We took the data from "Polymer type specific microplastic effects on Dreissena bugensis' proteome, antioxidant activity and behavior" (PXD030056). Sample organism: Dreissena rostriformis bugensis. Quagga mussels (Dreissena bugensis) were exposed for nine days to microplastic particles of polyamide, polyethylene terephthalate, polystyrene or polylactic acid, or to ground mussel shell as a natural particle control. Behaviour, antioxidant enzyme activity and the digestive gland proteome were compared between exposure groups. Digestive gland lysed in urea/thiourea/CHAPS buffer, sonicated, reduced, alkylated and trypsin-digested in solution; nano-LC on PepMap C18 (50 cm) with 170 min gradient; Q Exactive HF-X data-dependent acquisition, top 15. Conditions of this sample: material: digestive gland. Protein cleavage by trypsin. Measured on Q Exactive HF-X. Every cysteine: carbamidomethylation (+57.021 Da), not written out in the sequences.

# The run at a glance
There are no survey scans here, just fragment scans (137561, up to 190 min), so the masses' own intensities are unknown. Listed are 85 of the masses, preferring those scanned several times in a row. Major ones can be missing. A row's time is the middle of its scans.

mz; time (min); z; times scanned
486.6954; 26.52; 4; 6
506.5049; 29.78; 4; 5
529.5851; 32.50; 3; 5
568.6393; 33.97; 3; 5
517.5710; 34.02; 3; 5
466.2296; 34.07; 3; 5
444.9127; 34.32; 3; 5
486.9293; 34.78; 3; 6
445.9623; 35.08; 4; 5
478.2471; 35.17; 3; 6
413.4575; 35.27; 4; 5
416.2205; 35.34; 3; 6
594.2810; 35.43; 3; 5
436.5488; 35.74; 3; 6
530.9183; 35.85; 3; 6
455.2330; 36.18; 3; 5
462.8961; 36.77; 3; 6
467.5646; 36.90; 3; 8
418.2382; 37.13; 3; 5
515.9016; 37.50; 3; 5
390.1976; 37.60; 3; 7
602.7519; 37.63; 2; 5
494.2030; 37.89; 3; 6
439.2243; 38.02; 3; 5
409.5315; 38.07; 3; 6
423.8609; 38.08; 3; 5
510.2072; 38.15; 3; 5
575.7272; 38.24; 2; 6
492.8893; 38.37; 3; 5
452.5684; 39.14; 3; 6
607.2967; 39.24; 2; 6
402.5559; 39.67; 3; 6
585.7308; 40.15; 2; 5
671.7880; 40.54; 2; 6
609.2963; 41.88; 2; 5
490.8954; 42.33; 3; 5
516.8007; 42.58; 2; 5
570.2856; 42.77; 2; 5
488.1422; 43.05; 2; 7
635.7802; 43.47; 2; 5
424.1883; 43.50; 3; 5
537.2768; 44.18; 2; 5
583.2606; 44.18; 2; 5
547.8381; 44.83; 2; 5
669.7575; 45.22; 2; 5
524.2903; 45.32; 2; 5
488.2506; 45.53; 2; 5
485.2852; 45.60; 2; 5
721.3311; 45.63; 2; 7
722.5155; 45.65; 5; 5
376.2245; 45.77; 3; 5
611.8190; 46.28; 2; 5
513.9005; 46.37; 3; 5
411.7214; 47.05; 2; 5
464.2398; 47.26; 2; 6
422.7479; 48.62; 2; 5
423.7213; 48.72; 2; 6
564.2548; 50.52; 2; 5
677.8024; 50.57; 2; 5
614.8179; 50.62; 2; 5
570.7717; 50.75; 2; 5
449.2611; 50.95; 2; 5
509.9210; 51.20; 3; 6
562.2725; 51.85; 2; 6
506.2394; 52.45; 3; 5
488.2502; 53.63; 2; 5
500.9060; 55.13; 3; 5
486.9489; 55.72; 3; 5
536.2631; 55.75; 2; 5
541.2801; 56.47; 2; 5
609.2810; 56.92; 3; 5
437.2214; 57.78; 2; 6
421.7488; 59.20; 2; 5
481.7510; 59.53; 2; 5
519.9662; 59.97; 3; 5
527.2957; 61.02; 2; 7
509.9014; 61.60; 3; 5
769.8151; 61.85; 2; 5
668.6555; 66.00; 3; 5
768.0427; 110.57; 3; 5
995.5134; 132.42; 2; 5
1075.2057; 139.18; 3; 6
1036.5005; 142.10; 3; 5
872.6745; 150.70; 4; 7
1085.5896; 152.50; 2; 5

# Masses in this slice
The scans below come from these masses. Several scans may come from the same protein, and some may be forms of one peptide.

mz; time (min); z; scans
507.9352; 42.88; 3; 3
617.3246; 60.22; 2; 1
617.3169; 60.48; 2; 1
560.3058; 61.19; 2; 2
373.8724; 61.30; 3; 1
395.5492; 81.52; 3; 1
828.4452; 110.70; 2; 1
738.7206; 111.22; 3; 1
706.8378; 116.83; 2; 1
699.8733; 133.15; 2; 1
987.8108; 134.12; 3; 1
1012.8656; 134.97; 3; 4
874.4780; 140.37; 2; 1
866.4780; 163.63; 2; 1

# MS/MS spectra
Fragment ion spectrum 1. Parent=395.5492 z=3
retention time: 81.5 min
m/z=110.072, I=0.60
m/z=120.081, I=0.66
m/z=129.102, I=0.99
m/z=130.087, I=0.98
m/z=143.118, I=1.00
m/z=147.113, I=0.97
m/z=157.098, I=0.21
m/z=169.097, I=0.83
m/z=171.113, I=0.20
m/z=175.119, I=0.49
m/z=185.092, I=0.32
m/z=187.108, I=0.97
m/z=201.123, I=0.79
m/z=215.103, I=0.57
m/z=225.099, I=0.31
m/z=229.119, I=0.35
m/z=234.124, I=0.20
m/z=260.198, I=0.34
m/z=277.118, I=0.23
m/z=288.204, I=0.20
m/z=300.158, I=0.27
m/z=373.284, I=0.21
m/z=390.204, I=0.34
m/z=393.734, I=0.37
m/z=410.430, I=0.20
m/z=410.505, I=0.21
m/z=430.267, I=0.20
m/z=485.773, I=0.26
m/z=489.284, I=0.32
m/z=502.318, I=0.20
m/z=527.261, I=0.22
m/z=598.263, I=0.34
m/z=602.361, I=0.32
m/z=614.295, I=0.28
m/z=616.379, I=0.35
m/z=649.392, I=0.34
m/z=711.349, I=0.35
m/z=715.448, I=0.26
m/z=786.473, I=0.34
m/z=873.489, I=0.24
Top hit: VDPSHFELLK (prob. 99%)
Fragment matches:
| m/z | ion |
|---|---|
| 129.10 | y1-H2O |
| 130.09 | y1-NH3 |
| 147.11 | y1 |
| 187.11 | a2 |
| 120.08 | F immonium |
| 110.07 | H immonium |
| 215.10 | b2 |
| 393.73 | y6++ |
| 711.35 | int. PSHFEL |
| 598.26 | int. PSHFE |
| 260.20 | y2 |
| 649.39 | y5 |
| 390.20 | int. FEL |
| 485.77 | y8++ |
| 873.49 | y7 |
| 527.26 | int. HFEL |
| 373.28 | y3 |
| 502.32 | y4 |

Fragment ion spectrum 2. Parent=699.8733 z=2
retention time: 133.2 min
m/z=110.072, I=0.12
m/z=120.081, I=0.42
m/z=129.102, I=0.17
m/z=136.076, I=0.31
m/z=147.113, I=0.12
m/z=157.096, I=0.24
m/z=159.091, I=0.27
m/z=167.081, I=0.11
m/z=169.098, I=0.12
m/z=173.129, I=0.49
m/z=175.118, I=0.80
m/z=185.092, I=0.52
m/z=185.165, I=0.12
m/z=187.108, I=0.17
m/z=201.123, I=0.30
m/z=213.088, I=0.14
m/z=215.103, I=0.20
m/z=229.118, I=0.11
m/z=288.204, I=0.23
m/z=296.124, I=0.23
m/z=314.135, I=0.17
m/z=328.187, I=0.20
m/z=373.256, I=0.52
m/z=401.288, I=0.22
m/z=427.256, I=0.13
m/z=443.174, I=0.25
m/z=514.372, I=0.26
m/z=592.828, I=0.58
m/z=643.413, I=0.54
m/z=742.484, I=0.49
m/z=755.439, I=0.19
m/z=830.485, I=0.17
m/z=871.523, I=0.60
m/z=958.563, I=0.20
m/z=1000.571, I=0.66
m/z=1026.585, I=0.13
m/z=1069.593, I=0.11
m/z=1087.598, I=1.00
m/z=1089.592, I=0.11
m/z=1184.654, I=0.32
Top hit: VDPSEEVEILLR (prob. 99%)
Fragment matches:
| m/z | ion |
|---|---|
| 1087.60 | y9 |
| 175.12 | y1 |
| 1000.57 | y8 |
| 871.52 | y7 |
| 592.83 | y10++ |
| 643.41 | y5 |
| 185.09 | int. PS |
| 742.48 | y6 |
| 1184.65 | y10 |
| 201.12 | int. EV-CO |
| 514.37 | y4 |
| 443.17 | int. PSEE |
| 157.10 | int. PS-CO |
| 296.12 | int. PSE-H2O |
| 288.20 | y2 |
| 401.29 | y3 |
| 215.10 | b2 |
| 314.14 | int. PSE |
| 187.11 | a2 |
| 213.09 | int. DP |
| 427.26 | y7-H2O++ |
| 229.12 | int. EV |
| 1069.59 | y9-H2O |
| 167.08 | int. PS-H2O |

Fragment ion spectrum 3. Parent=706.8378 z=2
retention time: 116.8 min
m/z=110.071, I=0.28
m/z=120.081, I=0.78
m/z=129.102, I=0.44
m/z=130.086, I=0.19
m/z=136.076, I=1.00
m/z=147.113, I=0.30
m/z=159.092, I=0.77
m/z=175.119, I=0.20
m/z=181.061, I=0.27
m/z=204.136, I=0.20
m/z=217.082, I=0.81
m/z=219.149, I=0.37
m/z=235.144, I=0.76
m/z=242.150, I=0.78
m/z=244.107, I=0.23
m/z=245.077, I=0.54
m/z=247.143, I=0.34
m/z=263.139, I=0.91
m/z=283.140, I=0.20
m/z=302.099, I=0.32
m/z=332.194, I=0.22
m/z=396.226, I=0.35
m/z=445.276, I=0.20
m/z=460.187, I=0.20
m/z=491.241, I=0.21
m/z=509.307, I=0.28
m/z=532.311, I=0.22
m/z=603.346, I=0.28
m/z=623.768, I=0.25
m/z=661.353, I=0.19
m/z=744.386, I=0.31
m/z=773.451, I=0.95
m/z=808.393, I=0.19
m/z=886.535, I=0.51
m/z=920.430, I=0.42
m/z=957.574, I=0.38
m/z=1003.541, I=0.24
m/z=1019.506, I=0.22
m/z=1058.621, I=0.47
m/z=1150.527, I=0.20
Top hit: VYMVCEWLQGK (prob. 99%)
Fragment matches:
| m/z | ion |
|---|---|
| 136.08 | Y immonium |
| 263.14 | b2 |
| 159.09 | W immonium |
| 235.14 | a2 |
| 129.10 | y1-H2O |
| 920.43 | y7 |
| 147.11 | y1 |
| 332.19 | y3 |
| 1019.51 | y8 |
| 204.14 | y2 |
| 1150.53 | y9 |
| 445.28 | y4 |
| 130.09 | y1-NH3 |

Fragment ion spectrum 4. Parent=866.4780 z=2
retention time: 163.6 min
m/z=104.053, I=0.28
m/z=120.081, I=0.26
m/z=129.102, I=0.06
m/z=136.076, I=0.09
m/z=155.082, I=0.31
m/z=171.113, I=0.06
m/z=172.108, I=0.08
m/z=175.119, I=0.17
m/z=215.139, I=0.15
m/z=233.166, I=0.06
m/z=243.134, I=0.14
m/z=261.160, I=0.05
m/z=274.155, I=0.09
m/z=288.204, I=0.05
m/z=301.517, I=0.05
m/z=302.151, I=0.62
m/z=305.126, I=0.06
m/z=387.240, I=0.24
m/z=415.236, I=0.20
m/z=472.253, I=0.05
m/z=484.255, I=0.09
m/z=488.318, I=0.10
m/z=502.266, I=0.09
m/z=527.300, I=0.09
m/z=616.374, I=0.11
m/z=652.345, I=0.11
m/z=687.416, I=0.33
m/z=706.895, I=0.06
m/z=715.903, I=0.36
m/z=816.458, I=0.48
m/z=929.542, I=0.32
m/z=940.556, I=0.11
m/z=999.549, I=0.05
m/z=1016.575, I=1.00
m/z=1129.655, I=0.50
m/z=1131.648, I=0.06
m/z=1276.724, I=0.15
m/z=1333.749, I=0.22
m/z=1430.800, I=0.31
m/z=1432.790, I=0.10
Top hit: LGMPGFLSLEAQSLLR (prob. 99%)
Fragment matches:
| m/z | ion |
|---|---|
| 1016.58 | y9 |
| 302.15 | b3 |
| 1129.66 | y10 |
| 816.46 | y7 |
| 715.90 | y13++ |
| 687.42 | y6 |
| 929.54 | y8 |
| 155.08 | int. PG |
| 1430.80 | y13 |
| 104.05 | M immonium |
| 120.08 | F immonium |
| 1333.75 | y12 |
| 415.24 | int. PGFL |
| 175.12 | y1 |
| 215.14 | int. LE-CO |
| 1276.72 | y11 |
| 243.13 | int. LE |
| 616.37 | y5 |
| 488.32 | y4 |
| 502.27 | int. PGFLS |
| 274.16 | a3 |
| 171.11 | b2 |
| 233.17 | int. FL-CO |
| 706.90 | y13-H2O++ |
| 288.20 | y2 |
| 999.55 | y9-NH3 |
| 261.16 | int. FL |

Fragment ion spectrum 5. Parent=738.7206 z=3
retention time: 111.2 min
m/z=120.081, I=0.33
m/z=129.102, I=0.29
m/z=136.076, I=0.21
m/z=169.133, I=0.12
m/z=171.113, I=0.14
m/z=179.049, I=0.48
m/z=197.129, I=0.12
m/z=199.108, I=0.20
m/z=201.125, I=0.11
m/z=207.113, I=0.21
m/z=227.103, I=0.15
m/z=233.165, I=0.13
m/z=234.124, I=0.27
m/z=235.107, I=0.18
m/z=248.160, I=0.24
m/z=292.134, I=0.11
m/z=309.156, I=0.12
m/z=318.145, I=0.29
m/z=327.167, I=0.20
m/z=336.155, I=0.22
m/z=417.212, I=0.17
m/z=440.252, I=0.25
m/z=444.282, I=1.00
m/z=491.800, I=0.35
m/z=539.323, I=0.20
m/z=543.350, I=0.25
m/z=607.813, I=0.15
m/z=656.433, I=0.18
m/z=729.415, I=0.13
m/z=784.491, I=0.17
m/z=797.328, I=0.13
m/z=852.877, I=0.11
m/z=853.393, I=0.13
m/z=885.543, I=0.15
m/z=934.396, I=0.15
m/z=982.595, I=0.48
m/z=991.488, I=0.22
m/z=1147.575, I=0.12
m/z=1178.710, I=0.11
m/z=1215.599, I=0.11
Top hit: no reliable match

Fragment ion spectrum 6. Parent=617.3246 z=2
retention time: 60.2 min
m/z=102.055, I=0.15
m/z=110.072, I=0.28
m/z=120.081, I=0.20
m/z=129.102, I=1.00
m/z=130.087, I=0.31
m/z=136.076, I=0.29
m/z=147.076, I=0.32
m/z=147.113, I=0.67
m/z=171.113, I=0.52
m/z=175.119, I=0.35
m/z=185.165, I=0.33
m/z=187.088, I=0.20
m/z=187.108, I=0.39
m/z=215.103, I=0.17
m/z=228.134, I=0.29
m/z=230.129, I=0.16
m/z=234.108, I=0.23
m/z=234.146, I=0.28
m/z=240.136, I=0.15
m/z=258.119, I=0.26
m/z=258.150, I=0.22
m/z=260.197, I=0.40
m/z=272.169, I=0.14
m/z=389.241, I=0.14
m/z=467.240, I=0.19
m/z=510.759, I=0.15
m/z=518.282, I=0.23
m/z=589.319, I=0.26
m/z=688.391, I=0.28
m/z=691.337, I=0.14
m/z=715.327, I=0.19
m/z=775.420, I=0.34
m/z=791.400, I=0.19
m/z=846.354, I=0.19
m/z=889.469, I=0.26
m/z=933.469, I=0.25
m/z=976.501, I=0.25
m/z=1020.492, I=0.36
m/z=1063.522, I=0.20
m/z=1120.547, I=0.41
Top hit: LGSSNSGIEELK (prob. 90%)
Fragment matches:
| m/z | ion |
|---|---|
| 129.10 | y1-H2O |
| 147.11 | y1 |
| 171.11 | b2 |
| 1120.55 | y11 |
| 260.20 | y2 |
| 775.42 | y7 |
| 130.09 | y1-NH3 |
| 688.39 | y6 |
| 889.47 | y8 |
| 976.50 | y9 |
| 518.28 | y4 |
| 1063.52 | y10 |
| 240.14 | b3-H2O |
| 102.06 | E immonium |
| 389.24 | y3 |

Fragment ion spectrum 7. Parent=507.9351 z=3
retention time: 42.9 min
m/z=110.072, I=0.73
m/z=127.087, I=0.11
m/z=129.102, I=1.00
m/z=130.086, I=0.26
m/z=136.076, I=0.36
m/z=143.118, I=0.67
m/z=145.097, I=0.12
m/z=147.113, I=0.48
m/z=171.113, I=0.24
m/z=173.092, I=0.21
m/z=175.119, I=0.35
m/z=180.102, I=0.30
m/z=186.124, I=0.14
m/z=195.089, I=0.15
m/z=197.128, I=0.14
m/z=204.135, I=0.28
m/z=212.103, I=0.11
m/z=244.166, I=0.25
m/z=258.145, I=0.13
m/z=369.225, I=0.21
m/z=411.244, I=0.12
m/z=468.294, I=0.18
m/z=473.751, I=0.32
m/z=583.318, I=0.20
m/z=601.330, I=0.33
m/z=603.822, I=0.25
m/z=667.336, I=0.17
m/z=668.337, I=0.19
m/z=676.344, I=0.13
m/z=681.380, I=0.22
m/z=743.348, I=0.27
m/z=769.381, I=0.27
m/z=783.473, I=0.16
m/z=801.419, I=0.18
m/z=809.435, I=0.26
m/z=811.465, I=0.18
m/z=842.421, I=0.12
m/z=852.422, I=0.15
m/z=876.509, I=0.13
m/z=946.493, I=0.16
Top hit: AVEYLHQNGVVHR (prob. 99%)
Fragment matches:
| m/z | ion |
|---|---|
| 110.07 | H immonium |
| 143.12 | a2 |
| 136.08 | Y immonium |
| 175.12 | y1 |
| 473.75 | y8++ |
| 809.44 | y7 |
| 171.11 | b2 |
| 681.38 | y6 |
| 667.34 | y11-H2O++ |
| 946.49 | y8 |
| 676.34 | y11++ |
| 411.24 | y3 |

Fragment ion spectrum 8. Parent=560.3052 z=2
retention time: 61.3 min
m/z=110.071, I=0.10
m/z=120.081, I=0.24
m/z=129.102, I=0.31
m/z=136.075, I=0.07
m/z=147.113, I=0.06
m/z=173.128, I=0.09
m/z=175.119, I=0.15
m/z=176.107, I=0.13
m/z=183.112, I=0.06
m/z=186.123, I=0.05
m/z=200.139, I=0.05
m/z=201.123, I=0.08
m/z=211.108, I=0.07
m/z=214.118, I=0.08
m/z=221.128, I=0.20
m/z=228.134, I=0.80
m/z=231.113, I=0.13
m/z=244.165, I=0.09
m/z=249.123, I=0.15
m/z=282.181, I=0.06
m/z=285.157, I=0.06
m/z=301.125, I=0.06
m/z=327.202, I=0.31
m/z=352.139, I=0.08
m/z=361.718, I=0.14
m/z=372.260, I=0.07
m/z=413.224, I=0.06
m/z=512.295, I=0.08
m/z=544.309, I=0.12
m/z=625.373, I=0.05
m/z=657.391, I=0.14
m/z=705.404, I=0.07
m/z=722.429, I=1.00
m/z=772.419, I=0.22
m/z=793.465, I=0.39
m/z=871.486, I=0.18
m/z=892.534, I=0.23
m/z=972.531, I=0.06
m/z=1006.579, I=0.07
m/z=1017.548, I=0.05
Top hit: FTVDLGDKPK (prob. 99%)
Fragment matches:
| m/z | ion |
|---|---|
| 129.10 | y1-H2O |
| 120.08 | F immonium |
| 772.42 | y7 |
| 221.13 | a2 |
| 871.49 | y8 |
| 249.12 | b2 |
| 657.39 | y6 |
| 231.11 | b2-H2O |
| 544.31 | y5 |
| 244.17 | y2 |
| 372.26 | y3 |
| 147.11 | y1 |
| 972.53 | y9 |
Likely interfering peptide: INVAPLVTHR (2+, m/z 560.33): y1 175.12, b2 228.13, b3 327.20, y3 413.22, y4 512.30, y5 625.37, y6 722.43, y7 793.47, y8 892.53, y9 1006.58

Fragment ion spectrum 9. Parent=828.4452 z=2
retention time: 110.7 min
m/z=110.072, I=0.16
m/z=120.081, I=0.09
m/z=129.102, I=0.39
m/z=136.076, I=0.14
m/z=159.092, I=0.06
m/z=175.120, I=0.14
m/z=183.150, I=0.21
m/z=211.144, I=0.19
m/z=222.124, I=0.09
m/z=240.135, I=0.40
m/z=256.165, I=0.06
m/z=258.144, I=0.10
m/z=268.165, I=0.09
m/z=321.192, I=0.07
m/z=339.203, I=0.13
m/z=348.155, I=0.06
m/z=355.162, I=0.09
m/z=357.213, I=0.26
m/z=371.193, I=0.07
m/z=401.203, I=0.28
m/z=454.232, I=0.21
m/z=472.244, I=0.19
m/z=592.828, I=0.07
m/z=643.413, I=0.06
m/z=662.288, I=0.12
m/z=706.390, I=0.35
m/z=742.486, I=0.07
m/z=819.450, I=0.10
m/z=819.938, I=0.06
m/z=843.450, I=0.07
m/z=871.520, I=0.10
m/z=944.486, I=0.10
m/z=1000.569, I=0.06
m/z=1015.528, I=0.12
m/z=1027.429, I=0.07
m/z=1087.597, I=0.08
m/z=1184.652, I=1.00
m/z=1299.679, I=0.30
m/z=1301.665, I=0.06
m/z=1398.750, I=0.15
Relative to scan 2, the neutral mass is about 257.14 Da heavier. The peaks in common include that scan's y1, y5, y6, y7, y8, y9, y10 and y10++. Shifted by that mass: scan 2's b2 to 472.24 (b4 here).
Top hit: EKVDPSEEVEILLR (prob. 99%)
Fragment matches:
| m/z | ion |
|---|---|
| 1184.65 | y10 |
| 240.14 | b2-H2O |
| 1299.68 | y11 |
| 357.21 | b3 |
| 454.23 | b4-H2O |
| 472.24 | b4 |
| 1398.75 | y12 |
| 175.12 | y1 |
| 339.20 | b3-H2O |
| 258.14 | b2 |
| 819.45 | precursor-H2O++ |
| 871.52 | y7 |
| 1087.60 | y9 |
| 592.83 | y10++ |
| 742.49 | y6 |
| 643.41 | y5 |
| 819.94 | precursor-NH3++ |
| 1000.57 | y8 |

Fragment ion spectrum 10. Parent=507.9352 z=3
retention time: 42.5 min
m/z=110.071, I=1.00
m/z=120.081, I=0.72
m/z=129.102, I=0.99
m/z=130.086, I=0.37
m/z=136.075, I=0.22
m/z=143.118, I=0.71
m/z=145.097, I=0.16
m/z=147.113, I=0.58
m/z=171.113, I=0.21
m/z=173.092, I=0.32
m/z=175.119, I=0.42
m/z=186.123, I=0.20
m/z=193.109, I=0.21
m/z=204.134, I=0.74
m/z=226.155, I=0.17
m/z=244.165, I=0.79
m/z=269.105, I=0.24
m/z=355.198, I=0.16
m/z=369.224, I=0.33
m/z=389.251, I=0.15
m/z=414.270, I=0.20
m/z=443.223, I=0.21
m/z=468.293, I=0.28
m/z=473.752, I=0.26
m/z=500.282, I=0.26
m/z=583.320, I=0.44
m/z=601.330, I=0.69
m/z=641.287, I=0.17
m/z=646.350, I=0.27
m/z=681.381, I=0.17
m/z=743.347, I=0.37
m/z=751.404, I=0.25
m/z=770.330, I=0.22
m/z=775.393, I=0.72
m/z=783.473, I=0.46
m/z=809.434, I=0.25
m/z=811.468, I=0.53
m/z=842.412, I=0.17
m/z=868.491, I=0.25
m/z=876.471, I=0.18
The same precursor as scan 7 and at about the same time. The peaks in common include scan 7's b2, y1, y6, y7 and y8++.
Top hit: AVEYLHQNGVVHR (prob. 90%)
Fragment matches:
| m/z | ion |
|---|---|
| 110.07 | H immonium |
| 143.12 | a2 |
| 175.12 | y1 |
| 473.75 | y8++ |
| 809.43 | y7 |
| 136.08 | Y immonium |
| 171.11 | b2 |
| 681.38 | y6 |

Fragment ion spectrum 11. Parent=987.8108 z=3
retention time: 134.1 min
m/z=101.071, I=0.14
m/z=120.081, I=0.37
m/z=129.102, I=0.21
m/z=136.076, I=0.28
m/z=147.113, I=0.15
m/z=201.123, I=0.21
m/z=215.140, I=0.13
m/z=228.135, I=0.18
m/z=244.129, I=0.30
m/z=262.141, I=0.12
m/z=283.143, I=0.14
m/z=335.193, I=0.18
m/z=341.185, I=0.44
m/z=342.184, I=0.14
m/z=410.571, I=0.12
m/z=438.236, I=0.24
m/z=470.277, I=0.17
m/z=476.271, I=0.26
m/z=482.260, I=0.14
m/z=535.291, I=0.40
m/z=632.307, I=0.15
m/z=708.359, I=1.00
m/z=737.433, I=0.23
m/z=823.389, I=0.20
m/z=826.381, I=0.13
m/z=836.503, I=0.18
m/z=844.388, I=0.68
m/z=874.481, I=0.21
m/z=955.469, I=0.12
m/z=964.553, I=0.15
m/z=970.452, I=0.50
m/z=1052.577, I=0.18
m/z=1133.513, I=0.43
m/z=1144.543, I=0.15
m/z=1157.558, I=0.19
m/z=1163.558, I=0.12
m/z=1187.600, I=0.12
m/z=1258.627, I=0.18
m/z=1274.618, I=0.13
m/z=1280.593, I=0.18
Top hit: EVSPPFKPAVVQTDDAFYFDPEFTSK (prob. 90%)
Fragment matches:
| m/z | ion |
|---|---|
| 708.36 | y6 |
| 970.45 | y8 |
| 1133.51 | y9 |
| 120.08 | F immonium |
| 136.08 | Y immonium |
| 201.12 | a2 |
| 129.10 | y1-H2O |
| 823.39 | y7 |
| 335.19 | y3 |
| 1052.58 | b10 |
| 1280.59 | y10 |
| 228.14 | int. VQ |
| 470.28 | int. PPFK |
| 1144.54 | y20-NH3++ |
| 147.11 | y1 |
| 482.26 | y4 |
| 342.18 | int. PPF |
| 101.07 | Q immonium |

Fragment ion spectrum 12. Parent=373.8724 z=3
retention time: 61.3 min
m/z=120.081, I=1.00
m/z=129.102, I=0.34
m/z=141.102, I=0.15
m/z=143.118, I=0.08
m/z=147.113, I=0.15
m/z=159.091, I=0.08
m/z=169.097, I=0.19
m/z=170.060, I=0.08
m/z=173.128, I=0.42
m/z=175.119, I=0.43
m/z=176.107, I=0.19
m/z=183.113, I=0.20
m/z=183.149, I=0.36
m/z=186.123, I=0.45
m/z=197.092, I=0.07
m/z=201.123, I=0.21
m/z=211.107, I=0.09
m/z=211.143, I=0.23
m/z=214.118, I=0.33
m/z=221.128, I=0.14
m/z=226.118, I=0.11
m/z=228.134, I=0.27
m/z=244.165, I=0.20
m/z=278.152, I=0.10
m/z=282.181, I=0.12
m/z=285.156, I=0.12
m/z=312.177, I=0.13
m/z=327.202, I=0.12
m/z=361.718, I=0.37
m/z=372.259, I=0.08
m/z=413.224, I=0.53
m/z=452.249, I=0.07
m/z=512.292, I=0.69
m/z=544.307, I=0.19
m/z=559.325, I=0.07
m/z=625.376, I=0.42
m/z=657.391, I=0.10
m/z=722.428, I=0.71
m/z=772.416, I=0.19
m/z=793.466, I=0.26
Same neutral mass as scan 8, in a different charge state and at about the same time. Recurring here: that scan's y1, y2, y3, y5, y6 and y7.
Top hit: FTVDLGDKPK (prob. 99%)
Fragment matches:
| m/z | ion |
|---|---|
| 120.08 | F immonium |
| 129.10 | y1-H2O |
| 244.17 | y2 |
| 544.31 | y5 |
| 772.42 | y7 |
| 147.11 | y1 |
| 221.13 | a2 |
| 657.39 | y6 |
| 372.26 | y3 |
Likely interfering peptide: INVAPLVTHR (3+, m/z 373.89): y1 175.12, b2 228.13, y2 312.18, b3 327.20, y3 413.22, y4 512.29, y5 625.38, y6 722.43, y7 793.47

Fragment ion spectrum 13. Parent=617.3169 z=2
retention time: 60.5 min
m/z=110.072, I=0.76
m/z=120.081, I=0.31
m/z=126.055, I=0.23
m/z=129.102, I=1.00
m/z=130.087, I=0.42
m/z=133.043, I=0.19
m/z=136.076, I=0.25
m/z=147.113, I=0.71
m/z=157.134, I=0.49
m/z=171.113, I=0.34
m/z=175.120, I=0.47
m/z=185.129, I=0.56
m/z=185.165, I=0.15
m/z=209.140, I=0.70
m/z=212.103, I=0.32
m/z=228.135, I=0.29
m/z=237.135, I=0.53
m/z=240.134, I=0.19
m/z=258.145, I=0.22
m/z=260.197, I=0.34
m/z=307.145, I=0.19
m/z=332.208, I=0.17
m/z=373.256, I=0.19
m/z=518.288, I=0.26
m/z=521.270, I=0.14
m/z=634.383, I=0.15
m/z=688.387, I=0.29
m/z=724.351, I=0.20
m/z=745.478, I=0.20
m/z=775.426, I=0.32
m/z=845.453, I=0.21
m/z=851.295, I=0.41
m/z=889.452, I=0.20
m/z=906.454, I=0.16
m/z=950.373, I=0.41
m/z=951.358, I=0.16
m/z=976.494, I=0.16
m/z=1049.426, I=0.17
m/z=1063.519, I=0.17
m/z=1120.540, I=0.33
The same precursor as scan 6 and at about the same time. The peaks in common include that scan's y2, y4, y6, y7, y8, y9, y10 and y11.
Top hit: LGSSNSGIEELK (prob. 99%)
Fragment matches:
| m/z | ion |
|---|---|
| 129.10 | y1-H2O |
| 147.11 | y1 |
| 130.09 | y1-NH3 |
| 171.11 | b2 |
| 260.20 | y2 |
| 1120.54 | y11 |
| 775.43 | y7 |
| 688.39 | y6 |
| 518.29 | y4 |
| 258.15 | b3 |
| 889.45 | y8 |
| 240.13 | b3-H2O |
| 1063.52 | y10 |
| 976.49 | y9 |

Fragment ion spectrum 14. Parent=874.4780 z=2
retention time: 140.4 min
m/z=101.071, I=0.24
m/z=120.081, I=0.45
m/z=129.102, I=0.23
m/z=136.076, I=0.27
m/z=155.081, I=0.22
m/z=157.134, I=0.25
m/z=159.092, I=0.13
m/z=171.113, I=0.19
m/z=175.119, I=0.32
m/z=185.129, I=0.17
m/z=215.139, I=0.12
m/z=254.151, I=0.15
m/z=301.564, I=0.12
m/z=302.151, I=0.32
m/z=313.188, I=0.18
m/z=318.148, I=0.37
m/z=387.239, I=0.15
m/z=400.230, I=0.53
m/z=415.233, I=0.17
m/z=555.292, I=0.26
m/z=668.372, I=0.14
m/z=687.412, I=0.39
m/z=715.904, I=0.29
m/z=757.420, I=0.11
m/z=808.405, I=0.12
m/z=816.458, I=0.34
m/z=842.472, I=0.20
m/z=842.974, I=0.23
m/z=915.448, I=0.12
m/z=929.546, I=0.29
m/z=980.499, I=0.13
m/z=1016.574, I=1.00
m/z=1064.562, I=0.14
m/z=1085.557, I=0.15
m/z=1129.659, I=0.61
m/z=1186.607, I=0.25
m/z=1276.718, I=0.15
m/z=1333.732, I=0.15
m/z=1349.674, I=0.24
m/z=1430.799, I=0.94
Compared with scan 4, the neutral mass is about 16.00 Da heavier. The peaks in common include scan 4's y7, y8, y9, y10, y11, y12, y13 and y13++. Moved by the same mass: scan 4's b3 to 318.15.
Top hit: LGM[Oxidation]PGFLSLEAQSLLR (prob. 99%)
Fragment matches:
| m/z | ion |
|---|---|
| 1016.57 | y9 |
| 1430.80 | y13 |
| 1129.66 | y10 |
| 120.08 | F immonium |
| 687.41 | y6 |
| 318.15 | b3 |
| 816.46 | y7 |
| 302.15 | int. PGF |
| 175.12 | y1 |
| 929.55 | y8 |
| 715.90 | y13++ |
| 555.29 | b6-CH4SO |
| 101.07 | Q immonium |
| 842.97 | precursor-CH4SO++ isotope |
| 155.08 | int. PG |
| 842.47 | precursor-CH4SO++ |
| 171.11 | b2 |
| 415.23 | int. PGFL |
| 254.15 | b3-CH4SO |
| 1333.73 | y12 |
| 1276.72 | y11 |
| 668.37 | b7-CH4SO |

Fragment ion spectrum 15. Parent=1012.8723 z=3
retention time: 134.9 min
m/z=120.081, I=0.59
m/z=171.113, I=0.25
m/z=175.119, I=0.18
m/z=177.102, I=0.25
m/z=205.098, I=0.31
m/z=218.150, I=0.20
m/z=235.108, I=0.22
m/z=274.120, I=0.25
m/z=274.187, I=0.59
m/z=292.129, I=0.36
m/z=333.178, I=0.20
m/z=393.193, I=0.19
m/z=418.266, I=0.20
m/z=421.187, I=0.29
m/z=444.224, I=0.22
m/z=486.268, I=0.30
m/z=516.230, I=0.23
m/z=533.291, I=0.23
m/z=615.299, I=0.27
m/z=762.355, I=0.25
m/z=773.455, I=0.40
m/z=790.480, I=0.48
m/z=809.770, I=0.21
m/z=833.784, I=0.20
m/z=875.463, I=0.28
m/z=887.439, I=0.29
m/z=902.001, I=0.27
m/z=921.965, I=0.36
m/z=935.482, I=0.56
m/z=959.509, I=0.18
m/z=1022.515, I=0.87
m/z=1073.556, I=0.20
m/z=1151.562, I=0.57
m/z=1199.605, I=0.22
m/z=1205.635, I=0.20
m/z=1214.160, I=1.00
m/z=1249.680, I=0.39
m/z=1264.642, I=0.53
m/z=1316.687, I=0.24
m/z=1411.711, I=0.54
Top hit: GFSFVAPALLDDHLPSRNPLDNQISLAK via the M+1 peak (prob. 90%)
Fragment matches:
| m/z | ion |
|---|---|
| 1214.16 | y22++ |
| 120.08 | F immonium |
| 773.46 | y7 |
| 1249.68 | y23++ |
| 292.13 | b3 |
| 205.10 | b2 |
| 421.19 | b4-H2O |
| 902.00 | y16++ |
| 177.10 | a2 |
| 274.12 | b3-H2O |
| 218.15 | y2 |
| 1073.56 | y19++ |
| 1205.64 | y22-NH3++ |
| 418.27 | y4 |
| 959.51 | y17++ |

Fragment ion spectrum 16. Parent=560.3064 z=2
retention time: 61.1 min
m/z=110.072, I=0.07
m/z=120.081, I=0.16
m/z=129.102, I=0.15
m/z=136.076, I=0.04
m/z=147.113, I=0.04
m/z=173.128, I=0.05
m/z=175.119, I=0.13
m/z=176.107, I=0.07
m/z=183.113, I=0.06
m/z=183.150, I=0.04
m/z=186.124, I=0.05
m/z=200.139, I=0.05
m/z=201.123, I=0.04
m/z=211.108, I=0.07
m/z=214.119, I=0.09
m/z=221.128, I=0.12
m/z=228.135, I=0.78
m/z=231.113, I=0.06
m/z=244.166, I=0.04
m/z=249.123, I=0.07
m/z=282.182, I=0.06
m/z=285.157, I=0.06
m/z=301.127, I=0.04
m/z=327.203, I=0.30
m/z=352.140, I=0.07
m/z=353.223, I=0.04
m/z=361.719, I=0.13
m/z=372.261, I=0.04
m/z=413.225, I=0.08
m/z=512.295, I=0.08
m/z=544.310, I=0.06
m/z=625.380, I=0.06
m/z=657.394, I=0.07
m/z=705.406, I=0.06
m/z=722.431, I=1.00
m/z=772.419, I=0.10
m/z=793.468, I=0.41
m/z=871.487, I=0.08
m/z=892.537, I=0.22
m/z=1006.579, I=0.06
The same precursor as scan 8 and at about the same time. The peaks in common include scan 8's b2, y1, y2, y3, y5, y6, y7 and y8.
Top hit: FTVDLGDKPK (prob. 99%)
Fragment matches:
| m/z | ion |
|---|---|
| 120.08 | F immonium |
| 129.10 | y1-H2O |
| 221.13 | a2 |
| 772.42 | y7 |
| 871.49 | y8 |
| 657.39 | y6 |
| 249.12 | b2 |
| 544.31 | y5 |
| 231.11 | b2-H2O |
| 244.17 | y2 |
| 372.26 | y3 |
| 147.11 | y1 |
Likely interfering peptide: INVAPLVTHR (2+, m/z 560.33): y1 175.12, b2 228.14, b3 327.20, y3 413.23, y4 512.30, y5 625.38, y6 722.43, y7 793.47, y8 892.54, y9 1006.58

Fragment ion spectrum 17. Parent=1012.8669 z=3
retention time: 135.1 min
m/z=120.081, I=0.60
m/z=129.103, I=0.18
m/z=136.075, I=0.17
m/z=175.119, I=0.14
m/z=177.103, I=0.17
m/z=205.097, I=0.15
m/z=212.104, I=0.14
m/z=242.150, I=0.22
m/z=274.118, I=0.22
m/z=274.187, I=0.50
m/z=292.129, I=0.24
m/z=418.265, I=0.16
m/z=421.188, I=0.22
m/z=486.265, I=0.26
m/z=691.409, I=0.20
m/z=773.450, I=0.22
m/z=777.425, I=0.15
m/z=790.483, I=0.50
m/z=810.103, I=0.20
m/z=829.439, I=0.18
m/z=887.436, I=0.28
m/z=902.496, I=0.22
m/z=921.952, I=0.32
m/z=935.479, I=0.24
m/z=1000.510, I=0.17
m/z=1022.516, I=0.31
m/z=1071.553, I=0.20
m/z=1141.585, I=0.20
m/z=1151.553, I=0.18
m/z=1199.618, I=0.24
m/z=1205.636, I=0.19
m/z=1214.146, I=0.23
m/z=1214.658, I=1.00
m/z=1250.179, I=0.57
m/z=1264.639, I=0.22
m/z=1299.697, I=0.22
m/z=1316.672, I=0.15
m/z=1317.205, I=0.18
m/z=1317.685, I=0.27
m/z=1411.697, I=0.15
Top hit: GFSFVAPALLDDHLPSRN[Deamidated]PLDNQISLAK (prob. 75%)
Fragment matches:
| m/z | ion |
|---|---|
| 1214.66 | y22++ |
| 120.08 | F immonium |
| 1250.18 | y23++ |
| 292.13 | b3 |
| 242.15 | int. QI |
| 274.12 | b3-H2O |
| 421.19 | b4-H2O |
| 902.50 | y16++ |
| 1299.70 | y24++ |
| 773.45 | y7 |
| 1205.64 | y22-H2O++ |
| 129.10 | y1-H2O |
| 177.10 | a2 |
| 418.27 | y4 |
| 205.10 | b2 |
| 777.43 | y14++ |

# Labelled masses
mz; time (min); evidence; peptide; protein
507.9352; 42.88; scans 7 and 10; AVEYLHQNGVVHR; Ribosomal protein S6 kinase (A0A9D4I1X2)
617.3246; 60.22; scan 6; LGSSNSGIEELK; Ribosomal protein S6 kinase (A0A9D4I1X2)
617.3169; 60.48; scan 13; LGSSNSGIEELK; Ribosomal protein S6 kinase (A0A9D4I1X2)
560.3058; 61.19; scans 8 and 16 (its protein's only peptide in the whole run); FTVDLGDKPK; GOLD domain-containing protein (A0A9D4BDV9) (rests on one peptide)
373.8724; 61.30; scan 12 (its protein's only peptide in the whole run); FTVDLGDKPK; GOLD domain-containing protein (A0A9D4BDV9) (rests on one peptide)
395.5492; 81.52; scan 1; VDPSHFELLK; Ribosomal protein S6 kinase (A0A9D4I1X2)
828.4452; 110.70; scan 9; EKVDPSEEVEILLR; Ribosomal protein S6 kinase (A0A9D4I1X2)
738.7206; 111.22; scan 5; unknown; -
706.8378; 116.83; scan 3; VYMVCEWLQGK; Ribosomal protein S6 kinase (A0A9D4I1X2)
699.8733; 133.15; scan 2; VDPSEEVEILLR; Ribosomal protein S6 kinase (A0A9D4I1X2)
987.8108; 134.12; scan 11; EVSPPFKPAVVQTDDAFYFDPEFTSK; Ribosomal protein S6 kinase (A0A9D4I1X2)
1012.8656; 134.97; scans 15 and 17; GFSFVAPALLDDHLPSRNPLDNQISLAK via the M+1 peak; Ribosomal protein S6 kinase (A0A9D4I1X2)
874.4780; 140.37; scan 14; LGM[Oxidation]PGFLSLEAQSLLR; Ribosomal protein S6 kinase (A0A9D4I1X2)
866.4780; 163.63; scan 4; LGMPGFLSLEAQSLLR; Ribosomal protein S6 kinase (A0A9D4I1X2)

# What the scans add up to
- Scans 1, 2, 3, 4, 6, 7, 9, 10, 11, 13, 14 and 15: 9 peptides of Ribosomal protein S6 kinase (DPMN_046043, A0A9D4I1X2, Dreissena polymorpha). These scans cover residues 55-64, 277-292, 303-314, 331-356, 376-403, 450-463, 483-493 and 520-532 of its 735 residues. Scan 17 may belong here too.